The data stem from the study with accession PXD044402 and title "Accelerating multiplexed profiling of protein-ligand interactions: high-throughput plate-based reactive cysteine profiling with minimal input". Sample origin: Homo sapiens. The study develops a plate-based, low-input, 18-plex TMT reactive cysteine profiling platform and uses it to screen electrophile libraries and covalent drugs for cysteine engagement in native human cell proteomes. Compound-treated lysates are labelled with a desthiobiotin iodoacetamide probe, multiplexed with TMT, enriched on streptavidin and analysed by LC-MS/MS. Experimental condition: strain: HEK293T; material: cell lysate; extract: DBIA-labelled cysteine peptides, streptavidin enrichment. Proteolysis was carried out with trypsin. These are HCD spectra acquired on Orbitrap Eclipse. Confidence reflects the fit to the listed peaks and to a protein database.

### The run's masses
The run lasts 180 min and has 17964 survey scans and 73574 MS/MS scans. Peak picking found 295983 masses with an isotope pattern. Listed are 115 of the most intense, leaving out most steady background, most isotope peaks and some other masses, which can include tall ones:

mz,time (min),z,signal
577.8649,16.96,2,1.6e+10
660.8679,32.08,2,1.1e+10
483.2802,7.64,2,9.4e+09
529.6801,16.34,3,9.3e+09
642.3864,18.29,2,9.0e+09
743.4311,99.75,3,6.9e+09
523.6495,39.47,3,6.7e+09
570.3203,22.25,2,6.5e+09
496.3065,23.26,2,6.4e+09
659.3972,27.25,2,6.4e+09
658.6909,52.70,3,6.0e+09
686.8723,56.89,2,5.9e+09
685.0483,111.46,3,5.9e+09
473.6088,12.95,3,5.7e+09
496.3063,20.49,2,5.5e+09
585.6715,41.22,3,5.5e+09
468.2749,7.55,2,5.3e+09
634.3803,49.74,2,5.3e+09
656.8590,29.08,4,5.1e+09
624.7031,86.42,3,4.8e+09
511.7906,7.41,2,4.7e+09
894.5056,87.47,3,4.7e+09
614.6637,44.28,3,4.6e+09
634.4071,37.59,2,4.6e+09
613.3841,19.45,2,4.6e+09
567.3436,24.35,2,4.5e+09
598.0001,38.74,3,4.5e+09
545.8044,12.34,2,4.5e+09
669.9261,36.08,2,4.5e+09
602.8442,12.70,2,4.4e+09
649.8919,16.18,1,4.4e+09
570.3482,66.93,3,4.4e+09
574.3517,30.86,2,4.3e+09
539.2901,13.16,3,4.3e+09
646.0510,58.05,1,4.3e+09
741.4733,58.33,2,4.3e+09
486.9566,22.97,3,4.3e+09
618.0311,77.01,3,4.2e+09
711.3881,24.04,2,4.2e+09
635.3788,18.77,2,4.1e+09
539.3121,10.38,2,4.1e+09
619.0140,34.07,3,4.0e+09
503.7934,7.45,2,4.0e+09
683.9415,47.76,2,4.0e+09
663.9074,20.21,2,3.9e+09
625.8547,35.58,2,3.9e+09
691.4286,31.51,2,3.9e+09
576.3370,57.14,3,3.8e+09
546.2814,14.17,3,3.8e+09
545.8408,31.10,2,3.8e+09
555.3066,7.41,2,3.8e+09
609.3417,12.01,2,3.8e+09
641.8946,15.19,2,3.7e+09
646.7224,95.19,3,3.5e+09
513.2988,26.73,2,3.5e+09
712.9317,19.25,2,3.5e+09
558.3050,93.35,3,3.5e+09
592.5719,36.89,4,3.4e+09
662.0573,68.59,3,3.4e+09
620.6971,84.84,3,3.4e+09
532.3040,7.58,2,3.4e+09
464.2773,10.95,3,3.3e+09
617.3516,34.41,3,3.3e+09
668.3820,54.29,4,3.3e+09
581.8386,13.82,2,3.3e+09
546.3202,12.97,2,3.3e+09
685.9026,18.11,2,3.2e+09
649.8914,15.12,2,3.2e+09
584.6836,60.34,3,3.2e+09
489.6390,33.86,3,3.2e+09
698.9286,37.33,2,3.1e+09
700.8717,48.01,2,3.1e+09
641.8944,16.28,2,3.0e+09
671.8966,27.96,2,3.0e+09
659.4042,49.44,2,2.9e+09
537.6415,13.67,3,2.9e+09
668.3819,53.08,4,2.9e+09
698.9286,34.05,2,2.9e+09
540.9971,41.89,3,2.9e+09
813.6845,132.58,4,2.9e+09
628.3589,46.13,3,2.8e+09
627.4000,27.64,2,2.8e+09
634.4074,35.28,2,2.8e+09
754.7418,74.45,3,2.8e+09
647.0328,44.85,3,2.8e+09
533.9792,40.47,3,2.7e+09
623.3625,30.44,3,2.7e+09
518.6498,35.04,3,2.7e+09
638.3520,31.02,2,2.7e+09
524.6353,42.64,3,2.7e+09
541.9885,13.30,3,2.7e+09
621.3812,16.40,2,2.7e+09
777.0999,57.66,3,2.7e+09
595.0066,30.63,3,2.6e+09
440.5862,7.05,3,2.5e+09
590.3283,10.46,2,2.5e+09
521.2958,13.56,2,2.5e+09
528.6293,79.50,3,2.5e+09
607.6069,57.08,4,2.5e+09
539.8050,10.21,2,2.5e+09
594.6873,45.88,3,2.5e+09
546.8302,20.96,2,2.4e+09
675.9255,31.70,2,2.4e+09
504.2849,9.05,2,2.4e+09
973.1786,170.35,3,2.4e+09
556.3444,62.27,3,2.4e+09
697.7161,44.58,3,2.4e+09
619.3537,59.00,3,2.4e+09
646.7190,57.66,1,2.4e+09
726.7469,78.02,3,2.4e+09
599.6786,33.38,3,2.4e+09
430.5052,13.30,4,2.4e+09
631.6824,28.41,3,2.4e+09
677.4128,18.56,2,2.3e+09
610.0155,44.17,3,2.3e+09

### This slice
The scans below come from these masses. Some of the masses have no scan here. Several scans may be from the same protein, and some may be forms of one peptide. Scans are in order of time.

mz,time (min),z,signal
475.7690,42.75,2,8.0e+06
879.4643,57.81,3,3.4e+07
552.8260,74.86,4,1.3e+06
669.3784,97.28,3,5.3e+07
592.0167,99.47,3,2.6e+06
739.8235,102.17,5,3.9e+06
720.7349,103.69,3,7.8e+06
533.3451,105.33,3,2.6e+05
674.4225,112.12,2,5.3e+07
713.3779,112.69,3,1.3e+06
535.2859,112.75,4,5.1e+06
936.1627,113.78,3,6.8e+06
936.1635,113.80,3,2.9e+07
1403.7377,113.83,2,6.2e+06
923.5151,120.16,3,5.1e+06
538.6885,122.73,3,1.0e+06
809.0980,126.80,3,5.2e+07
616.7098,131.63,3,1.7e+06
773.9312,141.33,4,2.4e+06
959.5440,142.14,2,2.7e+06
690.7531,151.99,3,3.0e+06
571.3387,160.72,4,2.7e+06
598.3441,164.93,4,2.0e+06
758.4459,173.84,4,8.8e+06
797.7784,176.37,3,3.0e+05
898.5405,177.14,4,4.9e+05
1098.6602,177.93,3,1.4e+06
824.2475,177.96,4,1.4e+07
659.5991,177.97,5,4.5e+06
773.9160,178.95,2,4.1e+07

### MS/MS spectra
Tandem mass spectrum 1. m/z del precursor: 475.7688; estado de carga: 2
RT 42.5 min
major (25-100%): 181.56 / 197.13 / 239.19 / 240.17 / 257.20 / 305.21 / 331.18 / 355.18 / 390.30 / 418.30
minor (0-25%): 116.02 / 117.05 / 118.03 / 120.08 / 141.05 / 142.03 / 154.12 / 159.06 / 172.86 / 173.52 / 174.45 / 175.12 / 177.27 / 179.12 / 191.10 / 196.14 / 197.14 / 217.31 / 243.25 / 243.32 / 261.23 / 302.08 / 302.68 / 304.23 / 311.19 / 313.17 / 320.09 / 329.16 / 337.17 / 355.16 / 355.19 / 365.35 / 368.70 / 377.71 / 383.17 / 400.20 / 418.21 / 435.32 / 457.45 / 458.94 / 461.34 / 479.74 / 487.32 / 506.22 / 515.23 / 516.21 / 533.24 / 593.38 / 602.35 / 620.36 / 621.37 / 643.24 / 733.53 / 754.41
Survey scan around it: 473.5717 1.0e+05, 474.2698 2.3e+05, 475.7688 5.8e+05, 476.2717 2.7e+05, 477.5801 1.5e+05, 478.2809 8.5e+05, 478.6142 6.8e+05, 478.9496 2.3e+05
Annotation: -
Sequence: no peptide assigned

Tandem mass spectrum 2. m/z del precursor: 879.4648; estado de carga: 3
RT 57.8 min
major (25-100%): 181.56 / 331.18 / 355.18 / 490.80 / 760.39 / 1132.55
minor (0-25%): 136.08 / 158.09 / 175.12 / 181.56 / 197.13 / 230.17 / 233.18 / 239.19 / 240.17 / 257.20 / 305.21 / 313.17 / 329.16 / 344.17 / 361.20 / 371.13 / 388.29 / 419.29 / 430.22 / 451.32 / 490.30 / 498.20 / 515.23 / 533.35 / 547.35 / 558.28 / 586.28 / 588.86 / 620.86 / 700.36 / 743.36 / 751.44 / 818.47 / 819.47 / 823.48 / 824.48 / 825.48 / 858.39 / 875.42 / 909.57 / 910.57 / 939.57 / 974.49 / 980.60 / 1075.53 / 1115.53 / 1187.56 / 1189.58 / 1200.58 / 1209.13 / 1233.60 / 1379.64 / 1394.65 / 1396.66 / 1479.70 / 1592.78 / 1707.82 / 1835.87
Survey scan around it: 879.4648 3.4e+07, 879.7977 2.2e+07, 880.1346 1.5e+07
Annotation: 1132.55 = y10 | 175.12 = y1 | 305.21 = cleaved tag | 1835.87 = y17-H2O | 136.08 = immonium Y | 158.09 = y1-NH3 | 586.28 = y11-H2O(2+) | 1075.53 = y9 | 1189.58 = y11 | 1115.53 = y20(2+)
Sequence: (tmtpro)-TGRYMIGVTYGGDDIPLSPYR selected as M+1
Probability: 0.35
Also possible: (tmtpro)-VAFERGEEPGK(tmtpro)SC(cam)GYSVR, 0.25
Source protein: Filamin-B (FLNB, O75369), if the peptide is right

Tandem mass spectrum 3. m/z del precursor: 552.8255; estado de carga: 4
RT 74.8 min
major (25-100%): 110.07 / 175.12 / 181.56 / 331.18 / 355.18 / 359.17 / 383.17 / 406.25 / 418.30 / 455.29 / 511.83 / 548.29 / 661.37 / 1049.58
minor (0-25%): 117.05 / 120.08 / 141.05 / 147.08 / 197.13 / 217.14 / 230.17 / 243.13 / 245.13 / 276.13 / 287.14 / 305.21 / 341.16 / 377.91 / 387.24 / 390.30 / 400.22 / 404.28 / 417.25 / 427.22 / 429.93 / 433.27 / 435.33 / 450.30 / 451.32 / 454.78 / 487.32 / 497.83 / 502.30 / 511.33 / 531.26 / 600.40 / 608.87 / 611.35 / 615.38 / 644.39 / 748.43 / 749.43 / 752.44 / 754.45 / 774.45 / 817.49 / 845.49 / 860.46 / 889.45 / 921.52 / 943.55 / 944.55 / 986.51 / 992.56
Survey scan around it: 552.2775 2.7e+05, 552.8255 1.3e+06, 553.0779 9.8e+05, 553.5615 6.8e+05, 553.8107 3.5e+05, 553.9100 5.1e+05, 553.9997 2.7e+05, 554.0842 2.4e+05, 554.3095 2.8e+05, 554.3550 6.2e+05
Annotation: 455.29 = b3(2+) | 511.83 = b4(2+) | 110.07 = immonium H | 1049.58 = y9 | 406.25 = b6(3+) | 175.12 = y1 | 661.37 = y5 | 548.29 = y4 | 774.45 = y6 | 120.08 = immonium F | 387.24 = b5(3+) | 429.93 = b7(3+) | 921.52 = y7 | 992.56 = y8 | 217.14 = internal IM-CO | 417.25 = y3 | 305.21 = cleaved tag | 531.26 = y4-NH3 | 276.13 = internal GAF | 287.14 = y2-NH3 | 644.39 = b7(2+) | 608.87 = b6(2+) | 245.13 = internal IM | 400.22 = y3-NH3 | 944.55 = b12-NH3(2+) | 243.13 = internal LE
Sequence: (tmtpro)-K(tmtpro)GDIHGAFLIMLER
Probability: 0.99
Also possible: -
Source protein: Vacuolar protein sorting-associated protein 8 homolog (VPS8, Q8N3P4)

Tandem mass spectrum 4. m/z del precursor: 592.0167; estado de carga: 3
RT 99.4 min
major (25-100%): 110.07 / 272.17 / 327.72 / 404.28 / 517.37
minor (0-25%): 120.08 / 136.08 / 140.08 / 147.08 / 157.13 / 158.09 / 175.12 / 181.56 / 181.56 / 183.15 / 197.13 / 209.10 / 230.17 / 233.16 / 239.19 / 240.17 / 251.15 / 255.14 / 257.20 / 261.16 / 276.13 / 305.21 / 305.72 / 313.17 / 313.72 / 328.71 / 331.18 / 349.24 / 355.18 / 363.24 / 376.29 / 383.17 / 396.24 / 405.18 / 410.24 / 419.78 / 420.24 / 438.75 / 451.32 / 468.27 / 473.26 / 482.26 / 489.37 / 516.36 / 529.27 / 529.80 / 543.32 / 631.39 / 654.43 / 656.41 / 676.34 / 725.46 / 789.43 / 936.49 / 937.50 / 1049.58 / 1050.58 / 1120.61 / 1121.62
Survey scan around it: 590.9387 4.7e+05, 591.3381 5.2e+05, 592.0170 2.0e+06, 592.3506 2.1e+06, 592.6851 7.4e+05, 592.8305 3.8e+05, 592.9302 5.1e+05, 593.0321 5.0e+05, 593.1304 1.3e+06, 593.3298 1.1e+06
Annotation: 517.37 = b2 | 110.07 = immonium H | 327.72 = b3(2+) | 404.28 = b1 | 272.17 = y2 | 363.24 = b4(2+) | 120.08 = immonium F | 255.14 = y2-NH3 | 936.49 = y7 | 676.34 = y5 | 789.43 = y6 | 376.29 = a1 | 175.12 = y1 | 419.78 = b5(2+) | 1049.58 = y8 | 305.21 = cleaved tag | 261.16 = internal LF | 233.16 = internal LF-CO | 1120.61 = y9 | 654.43 = b3 | 489.37 = a2 | 529.27 = y4 | 276.13 = internal FQ | 405.18 = internal FQE | 209.10 = internal HA | 158.09 = y1-NH3 | 251.15 = internal LH | 725.46 = b4
Sequence: (tmtpro)-VLHALFLFQEPR
Probability: 0.99
Also possible: -
Source protein: Protein TASOR (TASOR, Q9UK61)

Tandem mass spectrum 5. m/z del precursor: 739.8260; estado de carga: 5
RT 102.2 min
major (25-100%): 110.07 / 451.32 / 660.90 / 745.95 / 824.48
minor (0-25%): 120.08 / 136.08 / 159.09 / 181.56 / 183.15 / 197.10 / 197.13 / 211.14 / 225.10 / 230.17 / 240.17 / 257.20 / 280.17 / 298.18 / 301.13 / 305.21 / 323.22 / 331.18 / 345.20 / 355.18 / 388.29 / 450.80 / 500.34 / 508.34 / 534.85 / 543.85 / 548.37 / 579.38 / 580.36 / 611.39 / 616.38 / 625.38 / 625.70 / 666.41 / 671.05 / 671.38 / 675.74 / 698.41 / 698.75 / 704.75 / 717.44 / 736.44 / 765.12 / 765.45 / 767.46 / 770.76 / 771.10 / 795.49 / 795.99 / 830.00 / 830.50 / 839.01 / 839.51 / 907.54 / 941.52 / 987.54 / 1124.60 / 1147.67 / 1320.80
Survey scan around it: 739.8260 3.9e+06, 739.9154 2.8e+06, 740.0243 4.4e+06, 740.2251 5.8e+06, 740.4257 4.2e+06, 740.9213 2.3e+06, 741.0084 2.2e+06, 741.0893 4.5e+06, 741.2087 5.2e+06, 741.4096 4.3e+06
Annotation: 110.07 = immonium H | 660.90 = b9(2+) | 745.95 = b11(2+) | 451.32 = y1 | 824.48 = y5 | 625.38 = b8(2+) | 120.08 = immonium F | 987.54 = y6 | 666.41 = y3 | 543.85 = b7(2+) | 839.51 = b13(2+) iso1 | 717.44 = b10(2+) | 136.08 = immonium Y | 183.15 = internal PL-CO | 839.01 = b13(2+) | 795.99 = b12(2+) iso1 | 795.49 = b12(2+) | 830.50 = b13-H2O(2+) iso1 | 298.18 = internal PLS | 305.21 = cleaved tag | 616.38 = b8-H2O(2+) | 579.38 = y2 | 197.10 = internal SH-CO | 830.00 = b13-H2O(2+) | 280.17 = internal PLS-H2O | 907.54 = b14(2+) | 767.46 = y4 | 1320.80 = b9 | 1124.60 = y7 | 211.14 = internal PL | 1147.67 = b19-NH3(2+) | 500.34 = b6(2+) | 225.10 = internal SH | 534.85 = b7-H2O(2+) | 450.80 = b5(2+) | 941.52 = y14(2+) | 301.13 = internal HY
Sequence: (tmtpro)-RVLVQVSYAIGVSHPLSISIFHYGTSQK(tmtpro)
Probability: 0.99
Also possible: -
Source protein: S-adenosylmethionine synthase isoform type-2 (MAT2A, P31153)

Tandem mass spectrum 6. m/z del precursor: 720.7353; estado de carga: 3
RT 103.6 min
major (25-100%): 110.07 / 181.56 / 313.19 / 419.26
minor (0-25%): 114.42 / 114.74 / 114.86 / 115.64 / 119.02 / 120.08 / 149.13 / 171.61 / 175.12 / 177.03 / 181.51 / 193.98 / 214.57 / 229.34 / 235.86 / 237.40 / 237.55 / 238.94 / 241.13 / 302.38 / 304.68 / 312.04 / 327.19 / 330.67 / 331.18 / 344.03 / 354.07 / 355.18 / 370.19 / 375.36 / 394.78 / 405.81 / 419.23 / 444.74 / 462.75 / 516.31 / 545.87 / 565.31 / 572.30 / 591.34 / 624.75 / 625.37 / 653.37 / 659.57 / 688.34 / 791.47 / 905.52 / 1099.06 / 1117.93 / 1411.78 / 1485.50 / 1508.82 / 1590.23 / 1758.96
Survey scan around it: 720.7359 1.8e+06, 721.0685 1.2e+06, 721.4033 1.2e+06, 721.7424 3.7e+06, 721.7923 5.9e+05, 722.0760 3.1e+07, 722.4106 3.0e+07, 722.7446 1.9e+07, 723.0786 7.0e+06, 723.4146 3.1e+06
Annotation: 419.26 = b1 | 110.07 = immonium H | 516.31 = b2 | 653.37 = b3 | 905.52 = y8 | 625.37 = a3 | 462.75 = b6(2+) | 175.12 = y1 | 419.23 = b5(2+) | 327.19 = b3(2+) | 565.31 = y5 | 791.47 = y7 | 120.08 = immonium F
Sequence: (tmtpro)-NPHPSSAFLNLIGFVSR
Probability: 0.99
Also possible: -
Source protein: Biliverdin reductase A (BLVRA, P53004)

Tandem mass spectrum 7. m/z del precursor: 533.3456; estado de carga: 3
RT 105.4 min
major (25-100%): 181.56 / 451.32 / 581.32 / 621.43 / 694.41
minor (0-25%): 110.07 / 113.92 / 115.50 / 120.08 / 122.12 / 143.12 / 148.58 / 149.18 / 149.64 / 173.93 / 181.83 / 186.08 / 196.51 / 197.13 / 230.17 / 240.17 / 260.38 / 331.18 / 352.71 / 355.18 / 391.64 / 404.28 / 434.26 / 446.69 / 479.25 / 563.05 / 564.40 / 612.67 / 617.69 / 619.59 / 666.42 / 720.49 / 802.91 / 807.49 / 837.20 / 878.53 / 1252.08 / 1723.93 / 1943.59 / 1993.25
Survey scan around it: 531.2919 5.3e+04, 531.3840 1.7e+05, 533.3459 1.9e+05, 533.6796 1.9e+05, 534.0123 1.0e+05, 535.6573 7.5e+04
Annotation: 694.41 = b3 | 451.32 = y1 | 581.32 = b2 | 621.43 = y3 | 807.49 = b4 | 434.26 = b1 | 878.53 = b5 | 666.42 = a3 | 564.40 = y2 | 720.49 = y4 | 120.08 = immonium F
Sequence: (tmtpro)-EFLIAVGLK(tmtpro)
Probability: 0.99
Also possible: -
Source protein: Autophagy-related protein 2 homolog B (ATG2B, Q96BY7)

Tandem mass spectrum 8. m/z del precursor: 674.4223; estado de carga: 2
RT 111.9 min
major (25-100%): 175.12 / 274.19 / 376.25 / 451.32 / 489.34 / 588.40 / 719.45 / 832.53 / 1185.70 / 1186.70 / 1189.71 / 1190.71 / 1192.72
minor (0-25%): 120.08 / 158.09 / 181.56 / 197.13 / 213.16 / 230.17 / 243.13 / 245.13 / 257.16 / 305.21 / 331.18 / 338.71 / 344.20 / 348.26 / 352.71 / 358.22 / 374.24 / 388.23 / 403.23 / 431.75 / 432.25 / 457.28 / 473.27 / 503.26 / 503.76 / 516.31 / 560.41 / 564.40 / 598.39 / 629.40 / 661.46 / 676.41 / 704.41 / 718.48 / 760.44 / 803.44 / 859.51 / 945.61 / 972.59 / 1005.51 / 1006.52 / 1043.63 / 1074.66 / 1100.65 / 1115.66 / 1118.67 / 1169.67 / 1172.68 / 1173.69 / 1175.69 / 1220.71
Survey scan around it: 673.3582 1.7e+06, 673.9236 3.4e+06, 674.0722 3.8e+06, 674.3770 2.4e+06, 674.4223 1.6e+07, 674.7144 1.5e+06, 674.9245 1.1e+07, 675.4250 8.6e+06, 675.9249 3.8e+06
Annotation: 274.19 = y2 | 719.45 = b4 | 588.40 = b3 | 175.12 = y1 | 832.53 = b5 | 489.34 = b2 | 376.25 = b1 | 972.59 = y8 | 257.16 = y2-NH3 | 859.51 = y7 | 305.21 = cleaved tag | 760.44 = y6 | 344.20 = internal LVM | 158.09 = y1-NH3 | 945.61 = b6 | 348.26 = a1 | 629.40 = y5 | 1074.66 = b7 | 516.31 = y4 | 403.23 = y3 | 457.28 = internal LVML | 243.13 = internal LE | 245.13 = internal ML | 560.41 = a3 | 213.16 = internal LV | 358.22 = internal MLL
Sequence: (tmtpro)-ALVMLLEVR
Probability: 0.99
Also possible: -
Source protein: Transportin-1 (TNPO1, Q92973) (or a close relative)

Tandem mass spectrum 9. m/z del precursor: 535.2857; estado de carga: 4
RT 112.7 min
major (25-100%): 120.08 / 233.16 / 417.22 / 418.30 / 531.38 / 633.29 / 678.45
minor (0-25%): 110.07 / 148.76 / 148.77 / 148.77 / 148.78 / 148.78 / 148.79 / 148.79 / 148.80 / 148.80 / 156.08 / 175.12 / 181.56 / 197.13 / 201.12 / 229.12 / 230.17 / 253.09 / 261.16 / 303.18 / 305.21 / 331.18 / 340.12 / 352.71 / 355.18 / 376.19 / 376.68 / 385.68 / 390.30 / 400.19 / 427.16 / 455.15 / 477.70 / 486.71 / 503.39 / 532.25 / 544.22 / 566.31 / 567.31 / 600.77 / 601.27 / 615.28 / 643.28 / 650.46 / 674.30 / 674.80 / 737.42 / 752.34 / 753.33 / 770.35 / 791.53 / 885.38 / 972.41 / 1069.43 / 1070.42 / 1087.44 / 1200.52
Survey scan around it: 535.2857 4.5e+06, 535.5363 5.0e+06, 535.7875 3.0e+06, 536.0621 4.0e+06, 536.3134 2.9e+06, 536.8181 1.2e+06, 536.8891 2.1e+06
Annotation: 120.08 = immonium F | 531.38 = b2 | 418.30 = b1 | 678.45 = b3 | 233.16 = internal LF-CO | 633.29 = y5 | 417.22 = y3 | 770.35 = y6 | 390.30 = a1 | 110.07 = immonium H | 1087.44 = y9 | 305.21 = cleaved tag | 650.46 = a3 | 532.25 = y4 | 175.12 = y1 | 972.41 = y8 | 261.16 = internal LF | 544.22 = y9(2+) | 791.53 = b4 | 376.68 = y6-H2O(2+) | 385.68 = y6(2+) | 503.39 = a2 | 885.38 = y7 | 486.71 = y8(2+) | 477.70 = y8-H2O(2+) | 400.19 = y3-NH3 | 752.34 = y6-H2O | 253.09 = internal DH | 303.18 = y2 | 1070.42 = y9-NH3 | 455.15 = internal DSDH | 229.12 = internal ID | 674.80 = y11(2+) iso1 | 376.19 = internal FID | 600.77 = y10(2+) | 1200.52 = y10 | 1069.43 = y9-H2O | 340.12 = internal SDH | 753.33 = y6-NH3 | 201.12 = internal ID-CO | 615.28 = y5-H2O | 674.30 = y11(2+)
Sequence: (tmtpro)-ILFIFIDSDHTDNQR
Probability: 0.99
Also possible: -
Source protein: Protein disulfide-isomerase (P4HB, P07237)

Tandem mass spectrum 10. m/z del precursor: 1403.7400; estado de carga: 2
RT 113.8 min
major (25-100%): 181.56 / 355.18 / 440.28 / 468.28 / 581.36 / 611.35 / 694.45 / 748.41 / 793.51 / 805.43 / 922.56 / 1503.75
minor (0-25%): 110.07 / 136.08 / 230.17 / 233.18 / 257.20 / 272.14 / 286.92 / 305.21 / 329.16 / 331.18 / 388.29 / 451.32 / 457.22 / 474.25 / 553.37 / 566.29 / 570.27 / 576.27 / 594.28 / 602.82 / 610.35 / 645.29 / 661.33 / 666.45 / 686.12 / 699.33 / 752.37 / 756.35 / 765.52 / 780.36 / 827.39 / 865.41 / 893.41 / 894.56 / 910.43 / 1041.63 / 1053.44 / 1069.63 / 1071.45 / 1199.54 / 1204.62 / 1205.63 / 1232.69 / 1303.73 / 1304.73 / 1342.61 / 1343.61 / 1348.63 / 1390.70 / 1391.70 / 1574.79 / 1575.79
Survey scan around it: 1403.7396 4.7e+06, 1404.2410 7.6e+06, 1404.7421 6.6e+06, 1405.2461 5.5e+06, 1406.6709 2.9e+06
Annotation: 468.28 = b1 | 581.36 = b2 | 694.45 = b3 | 922.56 = b5 | 1503.75 = y10 | 793.51 = b4 | 440.28 = a1 | 1069.63 = b6 | 305.21 = cleaved tag | 666.45 = a3 | 553.37 = a2 | 1232.69 = b7 | 1041.63 = a6 | 1575.79 = y11 iso1 | 1574.79 = y11 | 1304.73 = b8 iso1 | 765.52 = a4 | 1303.73 = b8 | 894.56 = a5 | 136.08 = immonium Y | 110.07 = immonium H
Sequence: (tmtpro)-YLLVEFYAPWC(cam)GHC(cam)K(tmtpro)ALA
Probability: 0.90
Also possible: -
Source protein: Protein disulfide-isomerase (P4HB, P07237)

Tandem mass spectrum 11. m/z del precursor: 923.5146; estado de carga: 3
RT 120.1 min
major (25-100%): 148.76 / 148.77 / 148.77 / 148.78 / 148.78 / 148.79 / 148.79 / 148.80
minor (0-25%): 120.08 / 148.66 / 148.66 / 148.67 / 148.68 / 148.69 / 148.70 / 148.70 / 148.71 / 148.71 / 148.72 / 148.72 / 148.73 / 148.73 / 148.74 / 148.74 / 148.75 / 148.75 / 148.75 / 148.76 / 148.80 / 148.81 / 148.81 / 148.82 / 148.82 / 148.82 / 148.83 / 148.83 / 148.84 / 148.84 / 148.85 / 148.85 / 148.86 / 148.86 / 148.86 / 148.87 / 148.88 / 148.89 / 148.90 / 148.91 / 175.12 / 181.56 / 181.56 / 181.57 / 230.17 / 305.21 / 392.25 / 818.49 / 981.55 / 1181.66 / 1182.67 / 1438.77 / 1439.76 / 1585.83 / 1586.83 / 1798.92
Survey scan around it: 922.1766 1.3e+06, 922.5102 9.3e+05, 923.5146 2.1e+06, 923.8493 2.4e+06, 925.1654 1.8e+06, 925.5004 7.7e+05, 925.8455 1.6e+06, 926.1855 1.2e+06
Annotation: 1586.83 = y15 iso1 | 981.55 = y9 | 175.12 = y1 | 1585.83 = y15 | 305.21 = cleaved tag | 1439.76 = y14 iso1 | 818.49 = y8 | 1181.66 = y11 | 120.08 = immonium F | 392.25 = b1 | 1438.77 = y14
Sequence: (tmtpro)-SFK(tmtpro)PDFGAESIYGGFLLGVR
Probability: 0.90
Also possible: -
Source protein: Coatomer subunit beta' (COPB2, P35606)

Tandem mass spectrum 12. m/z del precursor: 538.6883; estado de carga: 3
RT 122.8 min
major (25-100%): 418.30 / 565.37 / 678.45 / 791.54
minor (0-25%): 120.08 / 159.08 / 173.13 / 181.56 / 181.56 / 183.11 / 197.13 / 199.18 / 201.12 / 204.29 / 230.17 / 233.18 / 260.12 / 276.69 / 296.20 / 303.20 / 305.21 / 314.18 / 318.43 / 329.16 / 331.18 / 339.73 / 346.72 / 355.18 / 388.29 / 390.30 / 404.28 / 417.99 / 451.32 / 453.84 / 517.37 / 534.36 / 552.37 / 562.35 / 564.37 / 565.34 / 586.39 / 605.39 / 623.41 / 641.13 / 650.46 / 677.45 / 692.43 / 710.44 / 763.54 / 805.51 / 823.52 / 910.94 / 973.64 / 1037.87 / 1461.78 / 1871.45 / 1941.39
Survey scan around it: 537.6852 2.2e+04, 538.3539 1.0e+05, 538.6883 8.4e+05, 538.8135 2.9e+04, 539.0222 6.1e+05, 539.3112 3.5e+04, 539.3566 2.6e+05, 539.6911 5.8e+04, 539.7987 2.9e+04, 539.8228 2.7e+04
Annotation: 678.45 = b3 | 565.37 = b2 | 791.54 = b4 | 418.30 = b1 | 552.37 = y2 | 451.32 = y1 | 710.44 = y4 | 650.46 = a3 | 623.41 = y3 | 692.43 = y4-H2O | 763.54 = a4 | 390.30 = a1 | 305.21 = cleaved tag | 605.39 = y3-H2O | 823.52 = y5 | 183.11 = internal IS-H2O | 120.08 = immonium F | 201.12 = internal IS | 534.36 = y2-H2O | 805.51 = y5-H2O | 159.08 = internal SA | 346.72 = y4-H2O(2+) | 303.20 = y3-H2O(2+) | 173.13 = internal IS-CO | 973.64 = b6-H2O | 276.69 = y2(2+) | 260.12 = internal SAT
Sequence: (tmtpro)-LFLIISATK(tmtpro)
Probability: 0.99
Also possible: -
Source protein: AP-5 complex subunit zeta-1 (AP5Z1, O43299)

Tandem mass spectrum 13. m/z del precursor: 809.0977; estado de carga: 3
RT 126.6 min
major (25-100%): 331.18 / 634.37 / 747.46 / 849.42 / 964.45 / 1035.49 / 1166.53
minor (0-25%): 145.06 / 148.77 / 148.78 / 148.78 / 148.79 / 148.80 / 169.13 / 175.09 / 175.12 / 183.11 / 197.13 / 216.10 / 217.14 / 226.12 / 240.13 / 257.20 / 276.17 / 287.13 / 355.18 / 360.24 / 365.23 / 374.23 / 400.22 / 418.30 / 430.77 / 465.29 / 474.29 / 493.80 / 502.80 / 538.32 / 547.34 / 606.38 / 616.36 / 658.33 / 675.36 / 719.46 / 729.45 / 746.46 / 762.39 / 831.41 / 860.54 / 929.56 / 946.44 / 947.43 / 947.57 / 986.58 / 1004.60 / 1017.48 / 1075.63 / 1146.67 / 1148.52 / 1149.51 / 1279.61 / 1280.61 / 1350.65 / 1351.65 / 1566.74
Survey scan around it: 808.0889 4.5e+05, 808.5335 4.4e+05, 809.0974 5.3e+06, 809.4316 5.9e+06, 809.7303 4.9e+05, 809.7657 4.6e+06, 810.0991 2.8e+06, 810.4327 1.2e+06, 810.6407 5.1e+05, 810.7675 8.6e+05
Annotation: 719.46 = b4 | 418.30 = b1 | 1075.63 = b7 | 175.12 = y1 | 947.57 = b6 | 929.56 = b6-H2O | 606.38 = b3
Sequence: (tmtpro)-ITSLDIQQVVLM(ox)C(cam)WENR
Probability: 0.60
Also possible: -
Source protein: Vacuolar protein sorting-associated protein 8 homolog (VPS8, Q8N3P4), if the peptide is right

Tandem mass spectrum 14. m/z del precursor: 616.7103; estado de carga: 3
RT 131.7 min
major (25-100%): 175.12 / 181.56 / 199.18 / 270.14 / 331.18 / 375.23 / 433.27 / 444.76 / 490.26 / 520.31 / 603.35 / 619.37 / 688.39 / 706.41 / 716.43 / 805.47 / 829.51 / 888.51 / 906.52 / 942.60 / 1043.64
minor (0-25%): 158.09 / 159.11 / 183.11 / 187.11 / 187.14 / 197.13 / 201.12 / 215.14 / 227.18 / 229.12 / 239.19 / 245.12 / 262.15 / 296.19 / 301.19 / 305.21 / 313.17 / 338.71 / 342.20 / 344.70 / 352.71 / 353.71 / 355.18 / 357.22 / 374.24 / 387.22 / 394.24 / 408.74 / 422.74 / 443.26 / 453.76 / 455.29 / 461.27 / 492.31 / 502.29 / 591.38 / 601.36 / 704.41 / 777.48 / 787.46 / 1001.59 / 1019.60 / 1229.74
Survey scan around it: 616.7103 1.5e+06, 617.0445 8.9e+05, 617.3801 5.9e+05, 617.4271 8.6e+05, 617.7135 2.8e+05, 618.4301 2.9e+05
Annotation: 716.43 = y6 | 829.51 = y7 | 619.37 = b3 | 706.41 = b4 | 375.23 = y3 | 520.31 = b2 | 603.35 = y5 | 888.51 = b6-H2O | 688.39 = b4-H2O | 433.27 = b1 | 906.52 = b6 | 490.26 = y4 | 942.60 = y8 | 175.12 = y1 | 1043.64 = y9 | 805.47 = b5 | 199.18 = internal LL-CO | 502.29 = b2-H2O | 245.12 = y2-NH3 | 159.11 = internal SV-CO | 262.15 = y2 | 201.12 = internal VT | 342.20 = internal ILD | 197.13 = internal TL-H2O | 227.18 = internal LL | 591.38 = a3 | 187.14 = internal TL-CO | 601.36 = b3-H2O | 787.46 = b5-H2O | 305.21 = cleaved tag | 215.14 = internal TL | 1019.60 = b7 | 1001.59 = b7-H2O | 183.11 = internal VT-H2O | 229.12 = internal LD | 492.31 = a2 | 455.29 = internal LILD | 187.11 = internal SV | 357.22 = y3-H2O | 777.48 = a5 | 158.09 = y1-NH3 | 1229.74 = y11
Sequence: (tmtpro)-QSVSVTLLILDISR
Probability: 0.99
Also possible: -
Source protein: Protein GPR107 (GPR107, Q5VW38)

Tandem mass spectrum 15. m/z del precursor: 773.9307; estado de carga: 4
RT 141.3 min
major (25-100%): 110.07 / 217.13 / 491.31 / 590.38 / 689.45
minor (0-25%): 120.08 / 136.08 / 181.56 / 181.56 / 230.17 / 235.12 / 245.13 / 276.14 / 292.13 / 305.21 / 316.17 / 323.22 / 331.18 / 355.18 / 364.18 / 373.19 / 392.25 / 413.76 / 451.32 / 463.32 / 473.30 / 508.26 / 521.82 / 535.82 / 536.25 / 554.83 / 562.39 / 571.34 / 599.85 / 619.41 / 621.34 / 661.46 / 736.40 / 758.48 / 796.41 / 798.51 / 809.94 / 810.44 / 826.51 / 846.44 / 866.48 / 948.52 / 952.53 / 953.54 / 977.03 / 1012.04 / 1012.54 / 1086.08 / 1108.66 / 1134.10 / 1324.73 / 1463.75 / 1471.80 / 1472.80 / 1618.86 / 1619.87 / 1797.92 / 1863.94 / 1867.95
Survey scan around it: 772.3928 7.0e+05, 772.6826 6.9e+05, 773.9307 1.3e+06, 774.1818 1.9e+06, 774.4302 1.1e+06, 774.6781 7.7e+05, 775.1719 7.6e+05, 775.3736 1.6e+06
Annotation: 689.45 = b4 | 590.38 = b3 | 110.07 = immonium H | 491.31 = b2 | 217.13 = internal PF-CO | 245.13 = internal PF | 392.25 = b1 | 120.08 = immonium F | 619.41 = y3 | 826.51 = b5 | 413.76 = b5(2+) | 451.32 = y1 | 798.51 = a5 | 554.83 = y6(2+) | 661.46 = a4 | 316.17 = internal PFA | 373.19 = internal PFAG | 1012.54 = y14(2+) iso1 | 1619.87 = y10 iso1 | 136.08 = immonium Y | 235.12 = internal HP | 536.25 = internal PFAGY | 810.44 = y10(2+) iso1 | 562.39 = a3 | 1472.80 = y9 iso1 | 758.48 = y4-NH3 | 535.82 = b7(2+) | 599.85 = b9(2+) | 305.21 = cleaved tag | 736.40 = y9(2+) | 1108.66 = y6 | 1134.10 = y16(2+) | 1012.04 = y14(2+) | 1618.86 = y10 | 809.94 = y10(2+) | 866.48 = y11(2+) | 1471.80 = y9 | 1324.73 = y8 | 463.32 = a2 | 473.30 = b2-H2O | 276.14 = internal FAG | 292.13 = internal AGY | 571.34 = b8(2+) | 1086.08 = b16(2+)
Sequence: (tmtpro)-SVVVHPFAGYLFFTDWFRPAK(tmtpro)
Probability: 0.99
Also possible: -
Source protein: Low-density lipoprotein receptor-related protein 2 (LRP2, P98164)

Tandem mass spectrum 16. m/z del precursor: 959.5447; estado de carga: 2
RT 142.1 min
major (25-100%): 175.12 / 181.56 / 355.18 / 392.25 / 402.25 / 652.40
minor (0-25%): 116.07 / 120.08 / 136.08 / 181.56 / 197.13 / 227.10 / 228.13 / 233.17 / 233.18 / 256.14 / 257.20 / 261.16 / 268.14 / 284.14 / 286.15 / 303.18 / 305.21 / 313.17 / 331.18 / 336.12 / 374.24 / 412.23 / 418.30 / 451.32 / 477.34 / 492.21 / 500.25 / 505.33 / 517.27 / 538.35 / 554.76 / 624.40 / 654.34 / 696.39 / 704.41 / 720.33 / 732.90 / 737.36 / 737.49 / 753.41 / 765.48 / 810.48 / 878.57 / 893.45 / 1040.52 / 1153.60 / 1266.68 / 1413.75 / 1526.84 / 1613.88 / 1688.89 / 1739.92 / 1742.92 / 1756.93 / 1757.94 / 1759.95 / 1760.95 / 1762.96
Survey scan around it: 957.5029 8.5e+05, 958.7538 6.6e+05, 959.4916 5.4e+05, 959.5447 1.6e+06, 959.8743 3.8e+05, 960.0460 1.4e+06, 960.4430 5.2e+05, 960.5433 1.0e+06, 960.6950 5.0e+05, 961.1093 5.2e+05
Annotation: 402.25 = y3 | 175.12 = y1 | 652.40 = b3 | 392.25 = b1 | 765.48 = b4 | 1153.60 = y10 | 878.57 = b5 | 1040.52 = y9 | 505.33 = b2 | 893.45 = y8 | 136.08 = immonium Y | 305.21 = cleaved tag | 120.08 = immonium F | 1413.75 = y12 | 737.36 = y6 | 1266.68 = y11 | 286.15 = y2-NH3 | 303.18 = y2 | 336.12 = internal YGD | 477.34 = a2 | 517.27 = y4 | 261.16 = internal LF | 500.25 = y4-NH3 | 1526.84 = y13 | 737.49 = a4 | 228.13 = internal VQ | 720.33 = y6-NH3 | 624.40 = a3 | 233.17 = internal LF-CO
Sequence: (tmtpro)-SLFILFGVYGDVQR
Probability: 0.99
Also possible: -
Source protein: Polypyrimidine tract-binding protein 1 (PTBP1, P26599)

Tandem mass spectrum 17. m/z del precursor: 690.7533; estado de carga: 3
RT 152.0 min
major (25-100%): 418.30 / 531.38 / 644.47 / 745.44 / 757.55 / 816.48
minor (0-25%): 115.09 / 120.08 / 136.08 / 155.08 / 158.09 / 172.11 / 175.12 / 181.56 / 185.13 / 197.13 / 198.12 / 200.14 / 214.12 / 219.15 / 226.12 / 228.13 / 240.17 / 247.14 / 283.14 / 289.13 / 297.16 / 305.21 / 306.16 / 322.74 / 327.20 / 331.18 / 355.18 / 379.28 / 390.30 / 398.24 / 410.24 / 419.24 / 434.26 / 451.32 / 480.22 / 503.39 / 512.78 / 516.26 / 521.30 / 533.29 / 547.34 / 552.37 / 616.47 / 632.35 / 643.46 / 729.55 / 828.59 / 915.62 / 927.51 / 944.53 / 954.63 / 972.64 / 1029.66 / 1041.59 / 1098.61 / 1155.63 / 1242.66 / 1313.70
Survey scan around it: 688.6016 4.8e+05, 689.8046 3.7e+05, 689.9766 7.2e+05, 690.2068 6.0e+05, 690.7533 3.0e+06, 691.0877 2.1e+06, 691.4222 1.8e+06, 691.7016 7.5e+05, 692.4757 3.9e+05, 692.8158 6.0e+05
Annotation: 644.47 = b3 | 531.38 = b2 | 816.48 = y7 | 418.30 = b1 | 757.55 = b4 | 745.44 = y6 | 632.35 = y5 | 1041.59 = y9 | 226.12 = internal PQ | 533.29 = y4 | 1242.66 = y12 | 175.12 = y1 | 828.59 = b5 | 944.53 = y8 | 1155.63 = y11 | 927.51 = y8-NH3 | 1029.66 = b8 | 390.30 = a1 | 1098.61 = y10 | 306.16 = y2 | 1313.70 = y13 | 297.16 = internal PQA | 305.21 = cleaved tag | 327.20 = internal LVN | 289.13 = y2-NH3 | 503.39 = a2 | 155.08 = internal GP | 616.47 = a3 | 419.24 = y3 | 972.64 = b7 | 410.24 = internal PQAL | 516.26 = y4-NH3 | 283.14 = internal GPQ | 954.63 = b7-H2O | 214.12 = internal VN | 915.62 = b6 | 198.12 = internal PQ-CO | 729.55 = a4 | 512.78 = y9-NH3(2+) | 200.14 = internal NI-CO | 228.13 = internal NI | 185.13 = internal LA | 398.24 = internal ALVN | 521.30 = y9(2+) | 158.09 = y1-NH3
Sequence: (tmtpro)-LIILASGGPQALVNIMR
Probability: 0.99
Also possible: -
Source protein: Catenin beta-1 (CTNNB1, P35222)

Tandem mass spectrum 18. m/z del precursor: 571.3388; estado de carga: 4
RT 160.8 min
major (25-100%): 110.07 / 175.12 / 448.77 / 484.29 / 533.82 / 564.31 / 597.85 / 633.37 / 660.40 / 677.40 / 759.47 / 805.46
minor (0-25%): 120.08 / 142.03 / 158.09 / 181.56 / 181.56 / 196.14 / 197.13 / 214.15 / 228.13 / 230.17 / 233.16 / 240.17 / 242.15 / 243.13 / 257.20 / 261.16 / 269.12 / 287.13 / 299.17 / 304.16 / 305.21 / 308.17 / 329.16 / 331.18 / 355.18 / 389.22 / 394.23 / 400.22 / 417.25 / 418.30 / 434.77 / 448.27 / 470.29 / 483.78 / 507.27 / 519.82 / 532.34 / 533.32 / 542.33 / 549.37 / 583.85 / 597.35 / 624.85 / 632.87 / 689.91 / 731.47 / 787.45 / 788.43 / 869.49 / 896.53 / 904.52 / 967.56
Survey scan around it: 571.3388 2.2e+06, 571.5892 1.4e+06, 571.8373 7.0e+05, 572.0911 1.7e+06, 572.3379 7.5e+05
Annotation: 484.29 = b7(2+) | 448.77 = b6(2+) | 597.85 = b9(2+) | 633.37 = b10(2+) | 533.82 = b8(2+) | 759.47 = b5 | 564.31 = y4 | 677.40 = y5 | 805.46 = y6 | 660.40 = b4 | 110.07 = immonium H | 175.12 = y1 | 788.43 = y6-NH3 | 120.08 = immonium F | 417.25 = y3 | 904.52 = y7 | 233.16 = internal LF-CO | 304.16 = y2 | 261.16 = internal LF | 418.30 = b1 | 400.22 = y3-NH3 | 228.13 = internal QV | 689.91 = b11(2+) | 287.13 = y2-NH3 | 394.23 = y6-H2O(2+) | 731.47 = a5 | 787.45 = y6-H2O | 896.53 = b6 | 243.13 = internal LE | 158.09 = y1-NH3 | 308.17 = internal VHA | 242.15 = internal QL | 967.56 = b7 | 214.15 = internal QL-CO | 305.21 = cleaved tag | 389.22 = internal QLF | 299.17 = internal AVQ | 624.85 = b10-NH3(2+) | 532.34 = b3
Sequence: (tmtpro)-IGGQVHAVQALVQLFLER
Probability: 0.99
Also possible: -
Source protein: Wings apart-like protein homolog (WAPL, Q7Z5K2)

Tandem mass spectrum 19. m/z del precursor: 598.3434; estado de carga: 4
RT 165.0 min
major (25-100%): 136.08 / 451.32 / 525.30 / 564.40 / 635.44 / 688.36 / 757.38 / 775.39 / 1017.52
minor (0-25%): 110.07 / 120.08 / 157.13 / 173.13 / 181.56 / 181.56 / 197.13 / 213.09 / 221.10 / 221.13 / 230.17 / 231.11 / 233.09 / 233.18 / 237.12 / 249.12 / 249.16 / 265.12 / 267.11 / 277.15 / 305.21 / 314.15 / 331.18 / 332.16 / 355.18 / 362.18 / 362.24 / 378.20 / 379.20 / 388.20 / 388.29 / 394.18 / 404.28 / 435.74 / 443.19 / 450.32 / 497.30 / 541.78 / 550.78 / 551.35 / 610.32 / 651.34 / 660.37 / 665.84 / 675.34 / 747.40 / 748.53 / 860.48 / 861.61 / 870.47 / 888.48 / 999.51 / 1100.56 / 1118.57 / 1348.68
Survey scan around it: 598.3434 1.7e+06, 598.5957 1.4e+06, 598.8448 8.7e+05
Annotation: 451.32 = y1 | 136.08 = immonium Y | 525.30 = b2 | 775.39 = b4 | 757.38 = b4-H2O | 688.36 = b3 | 564.40 = y2 | 635.44 = y3 | 1017.52 = b6 | 888.48 = b5 | 120.08 = immonium F | 362.24 = b1 | 497.30 = a2 | 660.37 = a3 | 748.53 = y4 | 305.21 = cleaved tag | 221.13 = internal TF-CO | 1100.56 = b7-H2O | 870.47 = b5-H2O | 265.12 = internal TY | 231.11 = internal TF-H2O | 237.12 = internal TY-CO | 1118.57 = b7 | 249.12 = internal TF | 747.40 = a4 | 861.61 = y5 | 249.16 = internal YL-CO | 1348.68 = b9-H2O | 378.20 = internal TYL | 860.48 = a5 | 999.51 = b6-H2O | 277.15 = internal YL
Sequence: (tmtpro)-GYYSLETFTYLLALK(tmtpro)
Probability: 0.99
Also possible: -
Source protein: Serine/threonine-protein phosphatase 6 catalytic subunit (PPP6C, O00743)

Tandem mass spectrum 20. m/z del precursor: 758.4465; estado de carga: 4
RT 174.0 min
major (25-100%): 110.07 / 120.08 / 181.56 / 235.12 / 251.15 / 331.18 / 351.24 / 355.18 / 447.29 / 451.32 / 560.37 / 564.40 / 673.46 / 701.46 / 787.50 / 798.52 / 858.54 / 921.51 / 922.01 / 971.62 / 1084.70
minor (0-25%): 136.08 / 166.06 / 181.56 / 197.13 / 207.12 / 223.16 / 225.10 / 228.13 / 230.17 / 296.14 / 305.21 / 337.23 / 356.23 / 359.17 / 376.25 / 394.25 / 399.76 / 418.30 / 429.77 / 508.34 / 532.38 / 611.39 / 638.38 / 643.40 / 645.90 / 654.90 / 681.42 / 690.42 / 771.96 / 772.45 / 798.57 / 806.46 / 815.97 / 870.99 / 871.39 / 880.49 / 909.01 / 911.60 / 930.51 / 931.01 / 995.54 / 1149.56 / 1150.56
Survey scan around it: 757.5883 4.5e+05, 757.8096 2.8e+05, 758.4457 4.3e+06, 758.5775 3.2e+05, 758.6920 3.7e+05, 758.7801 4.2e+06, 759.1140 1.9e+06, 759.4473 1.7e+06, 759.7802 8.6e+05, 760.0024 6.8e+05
Annotation: 451.32 = y1 | 798.52 = y4 | 564.40 = y2 | 858.54 = b6 | 110.07 = immonium H | 560.37 = b3 | 673.46 = b4 | 120.08 = immonium F | 235.12 = internal PH | 971.62 = b7 | 787.50 = b5 | 922.01 = b15-H2O(2+) iso1 | 701.46 = y3 | 1084.70 = b8 | 351.24 = y3(2+) | 921.51 = b15-H2O(2+) | 447.29 = b2 | 251.15 = internal LH | 376.25 = b1 | 136.08 = immonium Y | 399.76 = y4(2+) | 228.13 = internal LN | 681.42 = b11-H2O(2+) | 225.10 = internal HS | 690.42 = b11(2+) | 305.21 = cleaved tag | 931.01 = b15(2+) iso1 | 611.39 = b9(2+) | 654.90 = b10(2+) | 870.99 = b14-H2O(2+) | 223.16 = internal LH-CO | 207.12 = internal PH-CO | 911.60 = y5 | 645.90 = b10-H2O(2+) | 806.46 = b13-H2O(2+) | 772.45 = b12(2+) iso1 | 532.38 = a3 | 930.51 = b15(2+) | 296.14 = internal HSA | 771.96 = b12(2+)
Sequence: (tmtpro)-AALLNAILHSAYSETFLLPHLK(tmtpro)
Probability: 0.99
Also possible: -
Source protein: Nucleolar protein 11 (NOL11, Q9H8H0)

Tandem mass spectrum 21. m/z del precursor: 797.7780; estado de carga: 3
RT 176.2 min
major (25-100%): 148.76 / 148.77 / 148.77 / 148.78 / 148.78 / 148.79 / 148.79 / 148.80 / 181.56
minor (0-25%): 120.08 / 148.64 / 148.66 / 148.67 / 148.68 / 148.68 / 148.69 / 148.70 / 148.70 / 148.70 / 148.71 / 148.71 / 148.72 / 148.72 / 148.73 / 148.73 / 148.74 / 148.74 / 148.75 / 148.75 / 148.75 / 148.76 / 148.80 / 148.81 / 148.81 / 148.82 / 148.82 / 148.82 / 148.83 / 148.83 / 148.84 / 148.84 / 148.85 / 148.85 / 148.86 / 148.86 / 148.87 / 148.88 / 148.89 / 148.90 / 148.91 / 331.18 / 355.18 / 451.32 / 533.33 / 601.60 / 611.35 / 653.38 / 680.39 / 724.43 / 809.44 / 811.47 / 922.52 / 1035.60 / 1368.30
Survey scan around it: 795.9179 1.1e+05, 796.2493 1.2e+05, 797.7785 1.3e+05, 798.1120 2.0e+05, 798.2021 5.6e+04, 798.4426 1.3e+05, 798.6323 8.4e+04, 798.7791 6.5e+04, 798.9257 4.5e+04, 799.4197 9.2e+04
Annotation: 809.44 = b4 | 922.52 = b5 | 451.32 = y1 | 1035.60 = b6 | 120.08 = immonium F | 611.35 = y2 | 724.43 = y3 | 811.47 = y4 | 680.39 = b3 | 533.33 = b2
Sequence: (tmtpro)-EVFELLEM(ox)GVLSLC(cam)K(tmtpro)
Probability: 0.90
Also possible: -
Source protein: Protein CMSS1 (CMSS1, Q9BQ75)

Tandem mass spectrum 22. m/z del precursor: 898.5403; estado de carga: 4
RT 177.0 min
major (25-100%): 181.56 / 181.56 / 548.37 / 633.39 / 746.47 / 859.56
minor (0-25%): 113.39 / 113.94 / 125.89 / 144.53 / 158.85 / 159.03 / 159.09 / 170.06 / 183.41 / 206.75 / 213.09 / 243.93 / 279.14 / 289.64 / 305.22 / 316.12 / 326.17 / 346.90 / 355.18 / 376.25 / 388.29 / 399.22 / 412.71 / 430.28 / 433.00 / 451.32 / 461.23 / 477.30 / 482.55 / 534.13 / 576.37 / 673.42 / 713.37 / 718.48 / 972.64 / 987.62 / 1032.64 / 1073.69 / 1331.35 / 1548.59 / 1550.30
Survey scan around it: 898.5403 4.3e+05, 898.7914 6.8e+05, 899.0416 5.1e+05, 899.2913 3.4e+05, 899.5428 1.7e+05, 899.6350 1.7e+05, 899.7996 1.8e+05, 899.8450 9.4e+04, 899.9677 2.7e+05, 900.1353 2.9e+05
Annotation: 548.37 = y2 | 746.47 = b5 | 633.39 = b4 | 859.56 = b6 | 213.09 = internal PD | 326.17 = internal PDL | 972.64 = b7 | 477.30 = b2 | 451.32 = y1 | 718.48 = a5 | 576.37 = b3 | 305.22 = cleaved tag | 159.09 = immonium W | 1073.69 = b8 | 376.25 = b1 | 1032.64 = b15(2+)
Sequence: (tmtpro)-ATVGILITTIASK(tmtpro)GELQNWPDLLPK(tmtpro)
Probability: 0.90
Also possible: -
Source protein: Transportin-1 (TNPO1, Q92973)

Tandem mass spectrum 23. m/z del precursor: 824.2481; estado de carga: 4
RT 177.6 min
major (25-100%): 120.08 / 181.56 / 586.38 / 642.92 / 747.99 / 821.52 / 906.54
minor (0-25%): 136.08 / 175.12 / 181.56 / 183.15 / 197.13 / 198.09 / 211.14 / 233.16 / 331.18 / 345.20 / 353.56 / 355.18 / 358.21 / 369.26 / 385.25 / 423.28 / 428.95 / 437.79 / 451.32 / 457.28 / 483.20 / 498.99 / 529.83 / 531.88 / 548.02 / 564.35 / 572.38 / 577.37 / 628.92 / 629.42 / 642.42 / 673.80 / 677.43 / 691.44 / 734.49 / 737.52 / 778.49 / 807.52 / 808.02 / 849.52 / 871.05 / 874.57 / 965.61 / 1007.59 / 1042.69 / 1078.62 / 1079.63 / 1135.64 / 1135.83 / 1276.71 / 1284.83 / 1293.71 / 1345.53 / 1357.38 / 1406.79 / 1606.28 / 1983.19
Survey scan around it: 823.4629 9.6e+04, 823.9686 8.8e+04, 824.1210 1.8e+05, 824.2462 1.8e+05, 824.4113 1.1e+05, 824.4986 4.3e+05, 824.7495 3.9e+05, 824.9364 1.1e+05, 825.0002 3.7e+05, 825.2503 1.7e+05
Annotation: 642.92 = b6(2+) | 120.08 = immonium F | 747.99 = b8(2+) | 906.54 = y8 | 821.52 = b9(2+) | 586.38 = b5(2+) | 1293.71 = y13 | 1007.59 = y9 | 1135.64 = y11 | 437.79 = b2(2+) | 211.14 = internal IP | 871.05 = b10(2+) | 175.12 = y1 | 529.83 = b4(2+) | 691.44 = b7(2+) | 548.02 = b9(3+) | 428.95 = b6(3+) | 577.37 = b5-H2O(2+) | 498.99 = b8(3+) | 564.35 = y4 | 183.15 = internal IP-CO | 353.56 = b4(3+) | 874.57 = b2 | 677.43 = y5 | 849.52 = y7 | 358.21 = internal PLF | 778.49 = y6 | 457.28 = internal PLFV | 1078.62 = y10 | 737.52 = b1 | 136.08 = immonium Y | 1406.79 = y14 | 1284.83 = b6 | 369.26 = b1(2+)
Sequence: (tmtpro)-K(tmtpro)HPSLIPLFVFIGTGATGATLYLLR
Probability: 0.99
Also possible: -
Source protein: Cytochrome c oxidase subunit NDUFA4 (NDUFA4, O00483)

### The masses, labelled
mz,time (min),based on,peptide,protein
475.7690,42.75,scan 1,not assigned,-
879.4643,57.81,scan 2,(tmtpro)-TGRYMIGVTYGGDDIPLSPYR selected as M+1 (only a guess),"FLNB, if the peptide is right"
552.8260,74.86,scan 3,(tmtpro)-K(tmtpro)GDIHGAFLIMLER,VPS8
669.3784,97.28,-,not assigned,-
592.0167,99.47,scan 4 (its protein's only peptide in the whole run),(tmtpro)-VLHALFLFQEPR,TASOR (rests on one peptide)
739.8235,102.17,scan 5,(tmtpro)-RVLVQVSYAIGVSHPLSISIFHYGTSQK(tmtpro),MAT2A
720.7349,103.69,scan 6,(tmtpro)-NPHPSSAFLNLIGFVSR,BLVRA
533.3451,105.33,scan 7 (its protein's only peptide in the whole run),(tmtpro)-EFLIAVGLK(tmtpro),ATG2B (rests on one peptide)
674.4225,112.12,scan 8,(tmtpro)-ALVMLLEVR,TNPO1 (or a close relative)
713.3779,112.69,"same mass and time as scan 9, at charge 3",(tmtpro)-ILFIFIDSDHTDNQR,P4HB
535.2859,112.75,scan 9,(tmtpro)-ILFIFIDSDHTDNQR,P4HB
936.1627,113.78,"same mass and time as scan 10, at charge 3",(tmtpro)-YLLVEFYAPWC(cam)GHC(cam)K(tmtpro)ALA,P4HB
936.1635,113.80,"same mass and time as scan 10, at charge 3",(tmtpro)-YLLVEFYAPWC(cam)GHC(cam)K(tmtpro)ALA,P4HB
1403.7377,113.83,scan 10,(tmtpro)-YLLVEFYAPWC(cam)GHC(cam)K(tmtpro)ALA,P4HB
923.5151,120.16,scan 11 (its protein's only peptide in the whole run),(tmtpro)-SFK(tmtpro)PDFGAESIYGGFLLGVR,COPB2 (rests on one peptide)
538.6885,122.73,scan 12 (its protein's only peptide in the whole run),(tmtpro)-LFLIISATK(tmtpro),AP5Z1 (rests on one peptide)
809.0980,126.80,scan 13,(tmtpro)-ITSLDIQQVVLM(ox)C(cam)WENR (uncertain),"VPS8, if the peptide is right"
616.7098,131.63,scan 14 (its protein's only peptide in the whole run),(tmtpro)-QSVSVTLLILDISR,GPR107 (rests on one peptide)
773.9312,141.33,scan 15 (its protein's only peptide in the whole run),(tmtpro)-SVVVHPFAGYLFFTDWFRPAK(tmtpro),LRP2 (rests on one peptide)
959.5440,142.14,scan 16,(tmtpro)-SLFILFGVYGDVQR,PTBP1
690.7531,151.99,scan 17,(tmtpro)-LIILASGGPQALVNIMR,CTNNB1
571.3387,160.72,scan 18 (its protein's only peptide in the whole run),(tmtpro)-IGGQVHAVQALVQLFLER,WAPL (rests on one peptide)
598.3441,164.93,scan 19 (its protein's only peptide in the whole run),(tmtpro)-GYYSLETFTYLLALK(tmtpro),PPP6C (rests on one peptide)
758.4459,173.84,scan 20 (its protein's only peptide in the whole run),(tmtpro)-AALLNAILHSAYSETFLLPHLK(tmtpro),NOL11 (rests on one peptide)
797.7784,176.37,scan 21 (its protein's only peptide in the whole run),(tmtpro)-EVFELLEM(ox)GVLSLC(cam)K(tmtpro),CMSS1 (rests on one peptide)
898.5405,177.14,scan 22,(tmtpro)-ATVGILITTIASK(tmtpro)GELQNWPDLLPK(tmtpro),TNPO1
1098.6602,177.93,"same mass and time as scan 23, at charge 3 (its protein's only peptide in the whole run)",(tmtpro)-K(tmtpro)HPSLIPLFVFIGTGATGATLYLLR,NDUFA4 (rests on one peptide)
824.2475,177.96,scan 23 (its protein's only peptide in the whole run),(tmtpro)-K(tmtpro)HPSLIPLFVFIGTGATGATLYLLR,NDUFA4 (rests on one peptide)
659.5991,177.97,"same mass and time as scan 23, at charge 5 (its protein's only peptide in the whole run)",(tmtpro)-K(tmtpro)HPSLIPLFVFIGTGATGATLYLLR,NDUFA4 (rests on one peptide)
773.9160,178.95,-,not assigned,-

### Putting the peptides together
- Scans 8 and 22: 2 peptides of Transportin-1 (TNPO1, Q92973). These scans cover residues 116-140 and 246-254 of its 898 residues. 1 of the peptides could also come from a close relative.
- Scans 9 and 10: 2 peptides of Protein disulfide-isomerase (P4HB, P07237). These scans cover residues 43-60 and 286-300 of its 508 residues.